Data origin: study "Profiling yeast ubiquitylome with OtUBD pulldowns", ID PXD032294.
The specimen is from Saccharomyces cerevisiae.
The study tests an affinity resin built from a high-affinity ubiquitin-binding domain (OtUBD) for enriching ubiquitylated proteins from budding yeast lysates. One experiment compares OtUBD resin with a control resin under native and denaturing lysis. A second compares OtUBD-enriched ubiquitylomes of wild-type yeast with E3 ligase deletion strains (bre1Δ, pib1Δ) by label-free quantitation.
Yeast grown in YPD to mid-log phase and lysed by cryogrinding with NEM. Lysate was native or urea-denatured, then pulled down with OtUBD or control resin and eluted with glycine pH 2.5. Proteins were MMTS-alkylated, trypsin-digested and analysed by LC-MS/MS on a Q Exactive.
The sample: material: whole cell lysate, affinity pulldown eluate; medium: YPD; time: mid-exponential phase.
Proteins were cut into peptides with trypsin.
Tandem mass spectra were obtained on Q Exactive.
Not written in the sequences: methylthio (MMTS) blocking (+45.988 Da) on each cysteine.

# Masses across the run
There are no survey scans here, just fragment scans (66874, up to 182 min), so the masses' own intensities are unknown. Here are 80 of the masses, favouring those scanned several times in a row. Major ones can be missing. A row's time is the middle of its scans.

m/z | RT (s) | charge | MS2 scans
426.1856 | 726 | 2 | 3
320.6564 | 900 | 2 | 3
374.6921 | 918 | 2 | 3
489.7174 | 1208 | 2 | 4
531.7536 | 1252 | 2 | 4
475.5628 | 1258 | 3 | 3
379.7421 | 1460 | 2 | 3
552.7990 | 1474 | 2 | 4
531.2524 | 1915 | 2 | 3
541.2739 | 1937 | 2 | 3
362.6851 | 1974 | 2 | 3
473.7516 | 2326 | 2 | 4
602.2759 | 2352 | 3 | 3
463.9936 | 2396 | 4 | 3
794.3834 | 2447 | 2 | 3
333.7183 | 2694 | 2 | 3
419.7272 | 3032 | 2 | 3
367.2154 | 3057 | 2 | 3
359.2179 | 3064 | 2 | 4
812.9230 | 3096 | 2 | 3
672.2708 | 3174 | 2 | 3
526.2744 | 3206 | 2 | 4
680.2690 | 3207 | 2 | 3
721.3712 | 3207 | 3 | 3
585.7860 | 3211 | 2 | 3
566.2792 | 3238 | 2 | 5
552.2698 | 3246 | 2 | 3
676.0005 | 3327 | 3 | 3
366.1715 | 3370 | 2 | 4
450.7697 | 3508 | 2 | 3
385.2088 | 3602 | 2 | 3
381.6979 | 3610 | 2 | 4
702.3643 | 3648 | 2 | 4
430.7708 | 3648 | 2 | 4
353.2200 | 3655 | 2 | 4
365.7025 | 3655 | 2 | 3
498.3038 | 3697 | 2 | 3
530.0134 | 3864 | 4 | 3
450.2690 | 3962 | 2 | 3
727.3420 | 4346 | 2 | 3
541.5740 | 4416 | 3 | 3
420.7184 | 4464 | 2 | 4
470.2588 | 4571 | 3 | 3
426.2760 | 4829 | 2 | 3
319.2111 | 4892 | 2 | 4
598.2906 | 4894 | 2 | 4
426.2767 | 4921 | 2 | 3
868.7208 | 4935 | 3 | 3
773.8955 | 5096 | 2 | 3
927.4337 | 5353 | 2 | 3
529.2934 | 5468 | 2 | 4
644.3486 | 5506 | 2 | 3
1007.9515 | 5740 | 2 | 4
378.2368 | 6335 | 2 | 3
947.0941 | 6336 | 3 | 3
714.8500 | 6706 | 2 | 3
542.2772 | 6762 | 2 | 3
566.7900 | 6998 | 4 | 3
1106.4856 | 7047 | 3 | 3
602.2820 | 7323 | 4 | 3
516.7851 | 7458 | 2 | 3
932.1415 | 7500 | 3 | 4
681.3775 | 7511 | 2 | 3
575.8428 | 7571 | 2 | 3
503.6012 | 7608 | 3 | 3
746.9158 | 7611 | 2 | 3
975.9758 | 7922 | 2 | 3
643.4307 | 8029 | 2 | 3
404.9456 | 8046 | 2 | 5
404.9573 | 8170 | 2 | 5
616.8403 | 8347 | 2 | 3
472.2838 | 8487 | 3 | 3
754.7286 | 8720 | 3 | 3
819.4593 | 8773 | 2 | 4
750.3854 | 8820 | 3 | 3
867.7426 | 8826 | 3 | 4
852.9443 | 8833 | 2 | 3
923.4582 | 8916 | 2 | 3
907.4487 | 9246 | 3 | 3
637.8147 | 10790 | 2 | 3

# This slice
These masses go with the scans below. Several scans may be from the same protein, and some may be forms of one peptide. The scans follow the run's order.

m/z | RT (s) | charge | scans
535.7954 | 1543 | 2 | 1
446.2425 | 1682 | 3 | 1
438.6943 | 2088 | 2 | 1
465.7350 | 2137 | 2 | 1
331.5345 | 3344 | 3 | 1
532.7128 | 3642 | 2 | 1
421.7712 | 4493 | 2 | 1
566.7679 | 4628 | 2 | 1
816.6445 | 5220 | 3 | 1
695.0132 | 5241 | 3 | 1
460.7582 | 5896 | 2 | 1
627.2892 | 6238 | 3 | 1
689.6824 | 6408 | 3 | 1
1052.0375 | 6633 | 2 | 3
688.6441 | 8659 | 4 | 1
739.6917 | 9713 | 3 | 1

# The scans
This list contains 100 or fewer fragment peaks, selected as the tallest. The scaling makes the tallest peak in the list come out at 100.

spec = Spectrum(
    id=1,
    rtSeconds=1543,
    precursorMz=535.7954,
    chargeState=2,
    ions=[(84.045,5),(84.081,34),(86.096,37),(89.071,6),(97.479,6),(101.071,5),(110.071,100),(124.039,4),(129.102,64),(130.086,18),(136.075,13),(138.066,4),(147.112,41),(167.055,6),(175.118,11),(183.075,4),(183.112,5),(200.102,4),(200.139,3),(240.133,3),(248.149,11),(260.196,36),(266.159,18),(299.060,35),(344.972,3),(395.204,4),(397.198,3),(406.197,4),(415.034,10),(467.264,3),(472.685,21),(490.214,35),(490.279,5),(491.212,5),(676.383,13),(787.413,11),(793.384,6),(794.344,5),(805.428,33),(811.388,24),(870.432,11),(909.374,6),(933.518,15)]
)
Annotation:
147.11: y1
260.20: y2
490.28: y4
676.38: y6
805.43: y7
933.52: y8
467.26: y8 2+
266.16: b2
395.20: b3
811.39: b7
406.20: b7 2+
129.10: y1-H2O
130.09: y1-NH3
787.41: y7-H2O
248.15: b2-H2O
793.38: b7-H2O
397.20: b7-H2O 2+
84.05: immonium E-H2O
84.08: immonium K-NH3
86.10: immonium L/I
110.07: immonium H
Match: HKESVTEIK
Conf.: confident
From: Phosphatidylethanolamine N-methyltransferase (CHO2, P05374)

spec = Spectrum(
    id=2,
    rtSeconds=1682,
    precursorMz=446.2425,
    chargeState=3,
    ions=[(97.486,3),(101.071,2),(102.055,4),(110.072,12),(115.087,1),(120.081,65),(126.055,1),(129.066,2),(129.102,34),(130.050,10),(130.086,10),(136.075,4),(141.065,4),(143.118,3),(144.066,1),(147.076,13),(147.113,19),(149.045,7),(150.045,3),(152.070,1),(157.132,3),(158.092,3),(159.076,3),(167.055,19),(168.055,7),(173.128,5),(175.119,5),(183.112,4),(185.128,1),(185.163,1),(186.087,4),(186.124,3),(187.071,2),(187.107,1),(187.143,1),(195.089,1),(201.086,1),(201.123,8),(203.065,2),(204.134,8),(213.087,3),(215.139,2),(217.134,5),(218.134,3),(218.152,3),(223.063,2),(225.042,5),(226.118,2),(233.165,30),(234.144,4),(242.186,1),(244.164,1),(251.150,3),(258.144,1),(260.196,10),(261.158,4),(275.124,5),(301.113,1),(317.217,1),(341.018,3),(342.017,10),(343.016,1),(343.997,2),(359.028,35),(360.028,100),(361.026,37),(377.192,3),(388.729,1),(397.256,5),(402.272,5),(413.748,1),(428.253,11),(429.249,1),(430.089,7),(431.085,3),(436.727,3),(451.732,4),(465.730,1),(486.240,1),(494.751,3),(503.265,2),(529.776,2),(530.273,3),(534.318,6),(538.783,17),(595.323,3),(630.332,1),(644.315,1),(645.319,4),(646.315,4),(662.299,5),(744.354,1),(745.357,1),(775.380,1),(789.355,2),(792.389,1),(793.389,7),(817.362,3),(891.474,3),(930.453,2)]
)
Annotation:
147.11: y1
260.20: y2
397.26: y3
534.32: y4
388.73: y6 2+
891.47: y7
503.27: y8 2+
538.78: y9 2+
595.32: y10 2+
261.16: b2
129.10: y1-H2O
130.09: y1-NH3
242.19: y2-H2O
494.75: y8-NH3 2+
529.78: y9-H2O 2+
530.27: y9-NH3 2+
233.17: a2
301.11: internal-AND
110.07: immonium H
120.08: immonium F
Match: FIANDNKHHLK
Conf.: confident
From: Glutamate 5-kinase (PRO1, P32264)

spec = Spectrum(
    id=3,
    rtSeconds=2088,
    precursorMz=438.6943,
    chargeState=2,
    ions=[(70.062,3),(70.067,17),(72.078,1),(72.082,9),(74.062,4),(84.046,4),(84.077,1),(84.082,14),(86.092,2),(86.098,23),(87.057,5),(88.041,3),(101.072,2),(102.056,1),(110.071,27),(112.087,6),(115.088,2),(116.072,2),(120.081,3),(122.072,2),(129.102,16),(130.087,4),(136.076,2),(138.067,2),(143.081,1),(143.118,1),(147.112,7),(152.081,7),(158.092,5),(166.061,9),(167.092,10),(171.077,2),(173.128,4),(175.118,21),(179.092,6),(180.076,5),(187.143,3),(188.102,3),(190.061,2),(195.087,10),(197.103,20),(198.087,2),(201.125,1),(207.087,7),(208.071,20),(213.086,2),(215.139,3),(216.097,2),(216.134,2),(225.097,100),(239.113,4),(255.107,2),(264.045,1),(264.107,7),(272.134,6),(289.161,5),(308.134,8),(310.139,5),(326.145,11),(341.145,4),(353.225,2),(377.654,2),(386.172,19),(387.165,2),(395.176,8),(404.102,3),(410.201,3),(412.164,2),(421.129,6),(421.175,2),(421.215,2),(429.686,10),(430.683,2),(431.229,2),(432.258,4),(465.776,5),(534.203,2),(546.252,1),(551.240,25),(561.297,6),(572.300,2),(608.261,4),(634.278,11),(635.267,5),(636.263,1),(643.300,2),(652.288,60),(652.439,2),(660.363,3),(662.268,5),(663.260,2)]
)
Annotation:
175.12: y1
289.16: y2
551.24: y4
652.29: y5
395.18: y6 2+
225.10: b2
326.15: b3
158.09: y1-NH3
272.13: y2-NH3
421.13: y3-NH3
634.28: y5-H2O
635.27: y5-NH3
386.17: y6-H2O 2+
207.09: b2-H2O
308.13: b3-H2O
421.22: b4-H2O
197.10: a2
429.69: prec-H2O 2+
187.14: internal-TL-CO
215.14: internal-TL
239.11: internal-HT
264.05: internal-CN
86.10: immonium L/I
110.07: immonium H
112.09: immonium R-NH3
Match: SHTLCNR
Conf.: confident
From: Large ribosomal subunit protein eL37A (RPL37A, P49166) (or a close relative)

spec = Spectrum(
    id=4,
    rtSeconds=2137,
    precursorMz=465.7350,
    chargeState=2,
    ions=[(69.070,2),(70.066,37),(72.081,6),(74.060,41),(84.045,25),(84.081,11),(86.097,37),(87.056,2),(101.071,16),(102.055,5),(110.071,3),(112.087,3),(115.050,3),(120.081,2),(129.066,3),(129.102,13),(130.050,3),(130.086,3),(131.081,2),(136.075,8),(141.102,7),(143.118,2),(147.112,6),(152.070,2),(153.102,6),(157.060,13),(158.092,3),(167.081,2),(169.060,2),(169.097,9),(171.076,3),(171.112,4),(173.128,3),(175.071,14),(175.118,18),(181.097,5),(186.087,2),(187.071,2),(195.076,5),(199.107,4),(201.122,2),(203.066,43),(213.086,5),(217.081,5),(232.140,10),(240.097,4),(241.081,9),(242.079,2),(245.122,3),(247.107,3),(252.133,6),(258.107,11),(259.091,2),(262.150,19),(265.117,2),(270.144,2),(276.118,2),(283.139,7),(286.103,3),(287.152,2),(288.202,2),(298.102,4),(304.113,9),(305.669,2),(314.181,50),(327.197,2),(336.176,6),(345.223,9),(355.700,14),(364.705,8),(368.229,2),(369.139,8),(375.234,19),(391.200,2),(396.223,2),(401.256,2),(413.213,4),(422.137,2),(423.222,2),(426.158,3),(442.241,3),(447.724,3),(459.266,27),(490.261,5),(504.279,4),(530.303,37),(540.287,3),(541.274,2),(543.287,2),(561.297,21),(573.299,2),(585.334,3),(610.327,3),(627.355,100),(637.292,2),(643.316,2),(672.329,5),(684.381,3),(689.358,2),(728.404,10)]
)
Annotation:
175.12: y1
232.14: y2
345.22: y3
459.27: y4
530.30: y5
627.36: y6
314.18: y6 2+
728.40: y7
364.71: y7 2+
203.07: b2
304.11: b3
158.09: y1-NH3
442.24: y4-NH3
610.33: y6-NH3
305.67: y6-NH3 2+
355.70: y7-H2O 2+
413.21: y8-H2O 2+
286.10: b3-H2O
175.07: a2
276.12: a3
141.10: internal-PA-CO
143.12: internal-IG-CO
169.10: internal-PA
171.11: internal-IG
181.10: internal-TP-H2O
186.09: internal-AN
199.11: internal-TP
217.08: internal-DT
252.13: internal-TPA-H2O
270.14: internal-TPA
283.14: internal-PAN
396.22: internal-PANI
70.07: immonium P
74.06: immonium T
86.10: immonium L/I
87.06: immonium N
112.09: immonium R-NH3
Match: SDTPANIGR
Conf.: confident
From: Glutamate 5-kinase (PRO1, P32264)

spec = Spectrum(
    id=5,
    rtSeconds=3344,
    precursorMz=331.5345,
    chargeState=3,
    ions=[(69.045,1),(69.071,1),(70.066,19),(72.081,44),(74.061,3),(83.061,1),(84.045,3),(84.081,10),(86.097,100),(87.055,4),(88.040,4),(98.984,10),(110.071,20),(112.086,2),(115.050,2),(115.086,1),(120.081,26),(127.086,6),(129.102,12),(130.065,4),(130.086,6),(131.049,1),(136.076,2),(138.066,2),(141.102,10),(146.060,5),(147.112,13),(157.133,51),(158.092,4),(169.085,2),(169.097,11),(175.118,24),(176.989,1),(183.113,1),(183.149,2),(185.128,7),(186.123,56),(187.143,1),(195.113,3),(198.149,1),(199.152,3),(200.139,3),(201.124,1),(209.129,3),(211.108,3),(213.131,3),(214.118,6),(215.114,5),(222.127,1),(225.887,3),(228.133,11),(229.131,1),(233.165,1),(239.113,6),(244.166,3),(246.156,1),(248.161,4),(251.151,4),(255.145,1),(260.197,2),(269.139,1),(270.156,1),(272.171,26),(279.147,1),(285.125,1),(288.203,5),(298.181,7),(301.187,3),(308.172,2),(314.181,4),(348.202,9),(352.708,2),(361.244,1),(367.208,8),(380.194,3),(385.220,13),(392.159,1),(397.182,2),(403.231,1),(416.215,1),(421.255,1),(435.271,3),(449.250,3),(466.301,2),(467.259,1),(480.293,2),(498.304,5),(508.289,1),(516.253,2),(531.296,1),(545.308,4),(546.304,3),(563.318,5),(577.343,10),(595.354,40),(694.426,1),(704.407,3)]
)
Annotation:
147.11: y1
74.06: y1 2+
248.16: y2
385.22: y3
498.30: y4
595.35: y5
298.18: y5 2+
694.43: y6
185.13: b2
129.10: y1-H2O
130.09: y1-NH3
367.21: y3-H2O
480.29: y4-H2O
577.34: y5-H2O
157.13: a2
186.12: internal-NV-CO
200.14: internal-LN-CO
214.12: internal-NV
228.13: internal-LN
239.11: internal-HT
251.15: internal-LH
348.20: internal-PLH
449.25: internal-PLHT
70.07: immonium P
72.08: immonium V
84.08: immonium K-NH3
86.10: immonium L/I
87.06: immonium N
110.07: immonium H
Match: ALNVPLHTK
Conf.: confident
From: Glutamate 5-kinase (PRO1, P32264)

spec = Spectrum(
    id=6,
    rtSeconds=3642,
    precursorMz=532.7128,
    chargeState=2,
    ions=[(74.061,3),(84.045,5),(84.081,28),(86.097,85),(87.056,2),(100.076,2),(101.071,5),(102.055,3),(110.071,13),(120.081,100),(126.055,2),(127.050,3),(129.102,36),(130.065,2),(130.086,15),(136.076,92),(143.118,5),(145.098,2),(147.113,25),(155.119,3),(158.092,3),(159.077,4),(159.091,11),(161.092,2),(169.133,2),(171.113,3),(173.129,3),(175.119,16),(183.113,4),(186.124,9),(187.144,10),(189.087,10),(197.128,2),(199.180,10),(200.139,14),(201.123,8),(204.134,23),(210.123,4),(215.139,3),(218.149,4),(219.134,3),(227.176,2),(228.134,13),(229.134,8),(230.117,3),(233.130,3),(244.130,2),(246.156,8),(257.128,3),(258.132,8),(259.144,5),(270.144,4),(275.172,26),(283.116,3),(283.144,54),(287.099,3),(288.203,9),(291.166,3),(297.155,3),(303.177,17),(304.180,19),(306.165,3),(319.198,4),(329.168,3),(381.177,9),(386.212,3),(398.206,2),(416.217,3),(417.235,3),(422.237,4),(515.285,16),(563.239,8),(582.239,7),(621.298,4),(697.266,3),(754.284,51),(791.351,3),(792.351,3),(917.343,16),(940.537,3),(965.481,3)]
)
Annotation:
147.11: y1
218.15: y2
319.20: y3
582.24: y5
697.27: y6
754.28: y7
917.34: y8
129.10: y1-H2O
130.09: y1-NH3
200.14: y2-H2O
201.12: y2-NH3
283.14: a2
287.10: internal-GDN
74.06: immonium T
84.08: immonium K-NH3
87.06: immonium N
120.08: immonium F
136.08: immonium Y
Match: FYGDNCTAK
Conf.: confident
From: LAS seventeen-binding protein 3 (LSB3, P43603)

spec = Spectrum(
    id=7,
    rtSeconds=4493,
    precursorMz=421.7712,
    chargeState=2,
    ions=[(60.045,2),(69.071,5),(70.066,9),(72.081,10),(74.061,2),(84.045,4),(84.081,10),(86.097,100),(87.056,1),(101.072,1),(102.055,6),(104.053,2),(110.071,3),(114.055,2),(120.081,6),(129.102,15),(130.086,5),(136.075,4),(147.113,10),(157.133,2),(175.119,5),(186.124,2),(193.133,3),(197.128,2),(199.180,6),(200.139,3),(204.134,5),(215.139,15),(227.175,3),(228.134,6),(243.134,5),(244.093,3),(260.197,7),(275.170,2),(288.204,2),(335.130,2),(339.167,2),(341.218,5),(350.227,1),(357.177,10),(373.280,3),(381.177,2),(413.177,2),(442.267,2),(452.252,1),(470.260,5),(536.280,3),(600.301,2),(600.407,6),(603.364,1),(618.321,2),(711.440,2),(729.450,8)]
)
Annotation:
147.11: y1
260.20: y2
373.28: y3
600.41: y5
729.45: y6
243.13: b2
357.18: b3
470.26: b4
129.10: y1-H2O
130.09: y1-NH3
711.44: y6-H2O
339.17: b3-H2O
452.25: b4-H2O
215.14: a2
442.27: a4
199.18: internal-LI-CO
200.14: internal-NL-CO
227.18: internal-LI
228.13: internal-NL
244.09: internal-EN
341.22: internal-NLI
84.05: immonium E-H2O
84.08: immonium K-NH3
86.10: immonium L/I
87.06: immonium N
102.06: immonium E
Match: IENLIIK
Conf.: doubtful
Next best: IENIIIK [doubtful]; IENLILK [doubtful]; LENILLK [doubtful]
From: Phosphatidylethanolamine N-methyltransferase (CHO2, P05374) (or a close relative)

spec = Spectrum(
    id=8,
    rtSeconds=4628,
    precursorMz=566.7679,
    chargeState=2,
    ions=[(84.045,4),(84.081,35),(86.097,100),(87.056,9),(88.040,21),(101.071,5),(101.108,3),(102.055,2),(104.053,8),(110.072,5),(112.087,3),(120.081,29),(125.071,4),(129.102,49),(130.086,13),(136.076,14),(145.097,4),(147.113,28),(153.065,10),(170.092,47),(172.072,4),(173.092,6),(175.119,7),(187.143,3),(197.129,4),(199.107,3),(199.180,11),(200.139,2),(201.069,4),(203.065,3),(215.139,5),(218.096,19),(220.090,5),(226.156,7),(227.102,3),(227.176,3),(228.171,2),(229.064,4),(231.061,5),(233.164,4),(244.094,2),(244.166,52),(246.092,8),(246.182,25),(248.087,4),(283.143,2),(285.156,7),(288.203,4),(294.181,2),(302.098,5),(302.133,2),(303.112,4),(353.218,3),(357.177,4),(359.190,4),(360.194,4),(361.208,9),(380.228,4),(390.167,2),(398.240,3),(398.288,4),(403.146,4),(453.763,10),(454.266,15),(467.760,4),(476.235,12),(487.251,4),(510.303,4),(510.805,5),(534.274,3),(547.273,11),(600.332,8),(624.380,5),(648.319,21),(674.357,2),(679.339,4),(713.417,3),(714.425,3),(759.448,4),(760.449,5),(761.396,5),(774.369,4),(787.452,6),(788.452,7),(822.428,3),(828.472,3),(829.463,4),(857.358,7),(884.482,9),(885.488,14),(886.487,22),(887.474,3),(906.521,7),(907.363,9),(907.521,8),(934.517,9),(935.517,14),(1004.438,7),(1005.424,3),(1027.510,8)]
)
Annotation:
175.12: y1
288.20: y2
857.36: y6
1004.44: y7
101.11: a1
84.05: immonium E-H2O
84.08: immonium K-NH3
86.10: immonium L/I
101.07: immonium Q
102.06: immonium E
112.09: immonium R-NH3
120.08: immonium F
136.08: immonium Y
Match: KFCQYEIR
Conf.: fairly confident
From: Phosphatidylethanolamine N-methyltransferase (CHO2, P05374)
Probable co-eluting peptide: NMGNLLQDPK (2+), giving y1 147.11, y2 244.17, b2 246.09, b3 303.11, y3 359.19, y4 487.25, y5 600.33, y6 713.42, y8 884.48

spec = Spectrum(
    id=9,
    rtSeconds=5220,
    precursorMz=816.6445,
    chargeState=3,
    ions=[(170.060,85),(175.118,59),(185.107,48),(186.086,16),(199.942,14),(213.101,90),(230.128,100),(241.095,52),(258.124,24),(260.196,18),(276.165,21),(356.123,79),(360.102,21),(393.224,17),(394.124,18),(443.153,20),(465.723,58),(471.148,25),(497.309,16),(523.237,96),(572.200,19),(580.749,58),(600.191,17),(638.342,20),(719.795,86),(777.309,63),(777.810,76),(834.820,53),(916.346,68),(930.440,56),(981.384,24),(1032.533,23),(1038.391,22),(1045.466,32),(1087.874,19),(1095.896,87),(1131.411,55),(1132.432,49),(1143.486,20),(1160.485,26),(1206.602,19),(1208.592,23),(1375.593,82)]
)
Annotation:
175.12: y1
638.34: y5
930.44: y7
465.72: y7 2+
1045.47: y8
523.24: y8 2+
1160.49: y9
580.75: y9 2+
719.80: y11 2+
777.31: y12 2+
834.82: y13 2+
916.35: y14 2+
1038.39: y16 2+
1095.90: y17 2+
1131.41: y18 2+
258.12: b2
230.13: a2
360.10: internal-DDE
394.12: internal-YDD
777.81: y12 2+ M+1
Match: WADDEYDDYDDDYESGYRR
Conf.: confident
From: LAS seventeen-binding protein 3 (LSB3, P43603)

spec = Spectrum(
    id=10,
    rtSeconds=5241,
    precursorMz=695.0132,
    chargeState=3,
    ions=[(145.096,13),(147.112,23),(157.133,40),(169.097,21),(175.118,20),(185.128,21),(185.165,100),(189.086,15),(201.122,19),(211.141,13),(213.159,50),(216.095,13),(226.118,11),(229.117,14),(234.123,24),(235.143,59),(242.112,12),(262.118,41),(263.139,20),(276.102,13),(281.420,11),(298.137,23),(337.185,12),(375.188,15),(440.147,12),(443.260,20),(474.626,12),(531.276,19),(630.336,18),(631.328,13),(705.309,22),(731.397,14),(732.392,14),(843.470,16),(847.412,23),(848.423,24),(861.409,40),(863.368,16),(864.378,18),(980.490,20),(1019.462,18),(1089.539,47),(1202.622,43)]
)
Annotation:
147.11: y1
732.39: y6
847.41: y7
1089.54: y9
1202.62: y10
213.16: b2
864.38: b7-NH3
185.17: a2
440.15: internal-EYM[Oxidation]
848.42: y7 M+1
Match: IVEYM[Oxidation]QTLELDDENKVK
Conf.: fairly confident
From: Glutamate 5-kinase (PRO1, P32264)

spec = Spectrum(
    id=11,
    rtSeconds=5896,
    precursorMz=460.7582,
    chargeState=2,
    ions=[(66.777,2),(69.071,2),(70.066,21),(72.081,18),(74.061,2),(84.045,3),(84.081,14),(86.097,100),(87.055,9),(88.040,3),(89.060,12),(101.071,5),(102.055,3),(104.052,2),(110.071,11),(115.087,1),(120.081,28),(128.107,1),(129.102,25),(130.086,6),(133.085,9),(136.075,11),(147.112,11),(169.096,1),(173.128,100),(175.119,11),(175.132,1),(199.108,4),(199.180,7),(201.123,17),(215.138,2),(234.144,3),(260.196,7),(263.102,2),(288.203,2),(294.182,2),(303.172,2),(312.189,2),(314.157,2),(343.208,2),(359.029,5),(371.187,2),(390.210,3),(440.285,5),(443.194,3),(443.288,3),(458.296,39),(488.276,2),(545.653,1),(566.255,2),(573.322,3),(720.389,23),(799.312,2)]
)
Annotation:
147.11: y1
260.20: y2
458.30: y4
573.32: y5
720.39: y6
201.12: b2
129.10: y1-H2O
130.09: y1-NH3
440.29: y4-H2O
173.13: a2
199.11: internal-PT
215.14: internal-TL
263.10: internal-FD
294.18: internal-PTL-H2O
312.19: internal-PTL
70.07: immonium P
74.06: immonium T
84.08: immonium K-NH3
86.10: immonium L/I
88.04: immonium D
120.08: immonium F
Match: SLFDPTLK
Conf.: confident
From: Phosphatidylethanolamine N-methyltransferase (CHO2, P05374)

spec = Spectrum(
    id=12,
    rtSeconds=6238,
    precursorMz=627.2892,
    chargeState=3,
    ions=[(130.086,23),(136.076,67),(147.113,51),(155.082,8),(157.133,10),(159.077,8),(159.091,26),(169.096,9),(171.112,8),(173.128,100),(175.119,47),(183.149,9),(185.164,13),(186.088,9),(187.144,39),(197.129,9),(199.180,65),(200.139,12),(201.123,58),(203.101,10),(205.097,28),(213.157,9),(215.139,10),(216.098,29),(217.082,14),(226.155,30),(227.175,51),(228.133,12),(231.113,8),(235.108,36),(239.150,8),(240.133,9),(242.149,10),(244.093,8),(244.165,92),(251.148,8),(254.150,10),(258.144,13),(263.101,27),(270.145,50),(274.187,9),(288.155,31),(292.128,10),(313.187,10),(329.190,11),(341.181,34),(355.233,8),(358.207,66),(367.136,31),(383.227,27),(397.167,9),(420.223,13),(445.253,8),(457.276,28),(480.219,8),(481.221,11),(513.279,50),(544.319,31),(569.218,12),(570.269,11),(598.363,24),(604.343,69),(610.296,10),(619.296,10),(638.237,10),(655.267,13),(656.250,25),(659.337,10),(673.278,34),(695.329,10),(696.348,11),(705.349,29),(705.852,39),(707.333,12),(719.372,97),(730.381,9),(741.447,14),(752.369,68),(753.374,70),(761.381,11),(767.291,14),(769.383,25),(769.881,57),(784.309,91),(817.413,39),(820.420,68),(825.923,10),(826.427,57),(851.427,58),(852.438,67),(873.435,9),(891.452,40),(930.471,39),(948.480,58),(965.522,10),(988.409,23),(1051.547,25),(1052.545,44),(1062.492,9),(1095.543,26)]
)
Annotation:
147.11: y1
244.17: y2
358.21: y3
457.28: y4
604.34: y5
719.37: y6
820.42: y7
891.45: y8
948.48: y9
1095.54: y10
420.22: b3
569.22: b4
656.25: b5
784.31: b6
988.41: b8
130.09: y1-NH3
226.16: y2-H2O
341.18: y3-NH3
873.44: y8-H2O
930.47: y9-H2O
239.15: b2-H2O
240.13: b2-NH3
638.24: b5-H2O
767.29: b6-NH3
136.08: immonium Y
Match: KQYCSQFGATDFVNPK at M+1
Conf.: confident
From: S-(hydroxymethyl)glutathione dehydrogenase (SFA1, P32771)

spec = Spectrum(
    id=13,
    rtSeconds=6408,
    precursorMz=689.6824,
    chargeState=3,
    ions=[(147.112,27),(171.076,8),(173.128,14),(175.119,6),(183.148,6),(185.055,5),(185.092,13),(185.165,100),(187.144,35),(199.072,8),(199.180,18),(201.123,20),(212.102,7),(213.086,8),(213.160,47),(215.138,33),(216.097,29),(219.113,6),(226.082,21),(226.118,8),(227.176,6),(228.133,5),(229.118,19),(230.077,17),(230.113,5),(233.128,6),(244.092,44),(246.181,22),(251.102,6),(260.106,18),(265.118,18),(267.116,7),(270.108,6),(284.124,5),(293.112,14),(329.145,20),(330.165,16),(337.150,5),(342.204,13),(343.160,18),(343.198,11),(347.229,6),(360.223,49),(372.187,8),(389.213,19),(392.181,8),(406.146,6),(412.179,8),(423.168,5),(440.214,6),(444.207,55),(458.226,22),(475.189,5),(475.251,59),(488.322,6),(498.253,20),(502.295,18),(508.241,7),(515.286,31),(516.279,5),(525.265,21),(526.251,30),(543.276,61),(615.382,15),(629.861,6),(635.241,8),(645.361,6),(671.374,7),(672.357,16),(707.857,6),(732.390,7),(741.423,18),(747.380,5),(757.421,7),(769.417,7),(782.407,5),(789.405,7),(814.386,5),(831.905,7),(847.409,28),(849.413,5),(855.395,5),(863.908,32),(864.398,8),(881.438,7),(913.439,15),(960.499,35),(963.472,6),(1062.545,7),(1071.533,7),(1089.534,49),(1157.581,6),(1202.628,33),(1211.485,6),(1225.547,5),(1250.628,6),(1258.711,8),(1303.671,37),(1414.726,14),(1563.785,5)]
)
Compared with scan 10, the neutral mass is about 15.99 Da lighter. Recurring here: scan 10's b2, y1, y6, y7, y9 and y10.
Annotation:
147.11: y1
246.18: y2
488.32: y4
732.39: y6
847.41: y7
960.50: y8
1089.53: y9
1202.63: y10
1303.67: y11
213.16: b2
342.20: b3
1071.53: y9-H2O
707.86: y12-NH3 2+
185.17: a2
343.20: internal-QTL
372.19: internal-ENK
392.18: internal-VEY
423.17: internal-YMQ
Match: IVEYMQTLELDDENKVK
Conf.: confident
From: Glutamate 5-kinase (PRO1, P32264)

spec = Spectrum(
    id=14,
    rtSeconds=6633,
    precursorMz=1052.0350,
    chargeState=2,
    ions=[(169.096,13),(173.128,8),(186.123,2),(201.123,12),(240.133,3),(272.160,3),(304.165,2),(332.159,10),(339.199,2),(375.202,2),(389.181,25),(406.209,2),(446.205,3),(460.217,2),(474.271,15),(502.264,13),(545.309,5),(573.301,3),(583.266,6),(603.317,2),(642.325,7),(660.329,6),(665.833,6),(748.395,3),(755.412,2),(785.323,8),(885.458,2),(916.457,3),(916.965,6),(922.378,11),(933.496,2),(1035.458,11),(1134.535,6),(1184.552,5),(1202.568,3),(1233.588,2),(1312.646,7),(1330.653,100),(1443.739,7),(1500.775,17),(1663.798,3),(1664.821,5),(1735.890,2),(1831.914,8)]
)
Annotation: no assignments
Match: none found

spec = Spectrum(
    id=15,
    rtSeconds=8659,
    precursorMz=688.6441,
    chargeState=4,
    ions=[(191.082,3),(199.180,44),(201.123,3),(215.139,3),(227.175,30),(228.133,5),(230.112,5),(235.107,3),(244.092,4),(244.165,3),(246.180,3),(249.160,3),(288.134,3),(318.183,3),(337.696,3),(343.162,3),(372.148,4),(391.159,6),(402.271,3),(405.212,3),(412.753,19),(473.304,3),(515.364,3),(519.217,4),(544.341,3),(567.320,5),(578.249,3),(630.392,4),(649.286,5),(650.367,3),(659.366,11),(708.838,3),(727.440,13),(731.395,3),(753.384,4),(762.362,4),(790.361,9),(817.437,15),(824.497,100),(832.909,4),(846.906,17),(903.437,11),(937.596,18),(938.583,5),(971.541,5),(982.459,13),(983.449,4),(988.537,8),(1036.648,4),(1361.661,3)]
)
Annotation:
515.36: y4
630.39: y5
727.44: y6
824.50: y7
412.75: y7 2+
1036.65: y9
227.18: b2
988.54: y18-NH3 2+
199.18: a2
228.13: internal-QV
235.11: internal-SF
244.09: internal-DQ
343.16: internal-DQV
372.15: internal-GADQ
391.16: internal-FGAD
405.21: internal-ASFV
Match: ILASFVKPNQVFGADQVIPPDVLKR
Conf.: fairly confident
From: LAS seventeen-binding protein 3 (LSB3, P43603)
Probable co-eluting peptide: RFEGTIYDYRDYILQSADAAGVVK (4+), giving y2 246.18, y4 402.27, y5 473.30, y6 544.34, y7 659.37, y9 817.44, b8 982.46

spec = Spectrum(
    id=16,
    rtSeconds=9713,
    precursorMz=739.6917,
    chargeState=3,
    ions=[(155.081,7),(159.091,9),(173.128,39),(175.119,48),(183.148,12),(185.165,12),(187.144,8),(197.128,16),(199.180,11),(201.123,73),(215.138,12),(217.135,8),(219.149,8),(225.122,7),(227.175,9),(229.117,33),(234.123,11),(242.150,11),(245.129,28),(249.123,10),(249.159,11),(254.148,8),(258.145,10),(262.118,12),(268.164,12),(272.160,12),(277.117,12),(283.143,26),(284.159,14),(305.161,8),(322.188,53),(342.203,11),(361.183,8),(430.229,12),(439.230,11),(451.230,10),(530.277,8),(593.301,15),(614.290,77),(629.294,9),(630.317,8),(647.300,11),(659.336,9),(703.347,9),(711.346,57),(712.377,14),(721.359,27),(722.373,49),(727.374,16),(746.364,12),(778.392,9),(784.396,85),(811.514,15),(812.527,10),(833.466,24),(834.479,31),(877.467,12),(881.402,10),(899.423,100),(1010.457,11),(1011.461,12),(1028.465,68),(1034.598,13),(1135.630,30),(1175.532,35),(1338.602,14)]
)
Annotation:
175.12: y1
322.19: y2
451.23: y3
614.29: y4
727.37: y5
784.40: y6
899.42: y7
1028.47: y8
1175.53: y9
1338.60: y10
201.12: b2
877.47: b8
305.16: y2-NH3
881.40: y7-H2O
1010.46: y8-H2O
746.36: b7-H2O
173.13: a2
199.18: internal-LL-CO
227.18: internal-LL
249.12: internal-TF
277.12: internal-FE
1011.46: y8-H2O M+1
Match: VTFDTSLLYFEN[Deamidated]GIYEFR at M+2
Conf.: fairly confident
From: Phosphatidylethanolamine N-methyltransferase (CHO2, P05374)

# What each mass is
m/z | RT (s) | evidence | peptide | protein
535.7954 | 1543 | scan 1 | HKESVTEIK | CHO2
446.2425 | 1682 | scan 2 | FIANDNKHHLK | PRO1
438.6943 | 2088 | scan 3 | SHTLCNR | RPL37A (or a close relative)
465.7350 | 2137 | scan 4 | SDTPANIGR | PRO1
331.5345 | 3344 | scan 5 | ALNVPLHTK | PRO1
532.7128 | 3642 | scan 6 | FYGDNCTAK | LSB3
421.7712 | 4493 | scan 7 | IENLIIK (I or L uncertain) | CHO2 (or a close relative)
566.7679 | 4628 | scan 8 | KFCQYEIR | CHO2
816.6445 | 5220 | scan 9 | WADDEYDDYDDDYESGYRR | LSB3
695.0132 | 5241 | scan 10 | IVEYM[Oxidation]QTLELDDENKVK | PRO1
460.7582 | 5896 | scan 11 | SLFDPTLK | CHO2
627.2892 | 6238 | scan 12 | KQYCSQFGATDFVNPK at M+1 | SFA1
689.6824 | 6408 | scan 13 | IVEYMQTLELDDENKVK | PRO1
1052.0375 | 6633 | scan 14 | unlabelled | -
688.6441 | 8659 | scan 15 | ILASFVKPNQVFGADQVIPPDVLKR | LSB3
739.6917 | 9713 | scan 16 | VTFDTSLLYFEN[Deamidated]GIYEFR at M+2 | CHO2

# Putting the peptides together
- Scans 1, 7, 8, 11 and 16: 5 peptides of Phosphatidylethanolamine N-methyltransferase (CHO2, P05374). These scans cover residues 46-53, 156-163, 604-610, 729-737 and 747-764 of its 869 residues. 1 of the peptides could also come from a close relative.
- Scans 2, 4, 5, 10 and 13: 4 peptides of Glutamate 5-kinase (PRO1, P32264). These scans cover residues 244-269 and 289-308 of its 428 residues.
- Scans 6, 9 and 15: 3 peptides of LAS seventeen-binding protein 3 (LSB3, P43603). These scans cover residues 21-45, 183-191 and 337-355 of its 459 residues.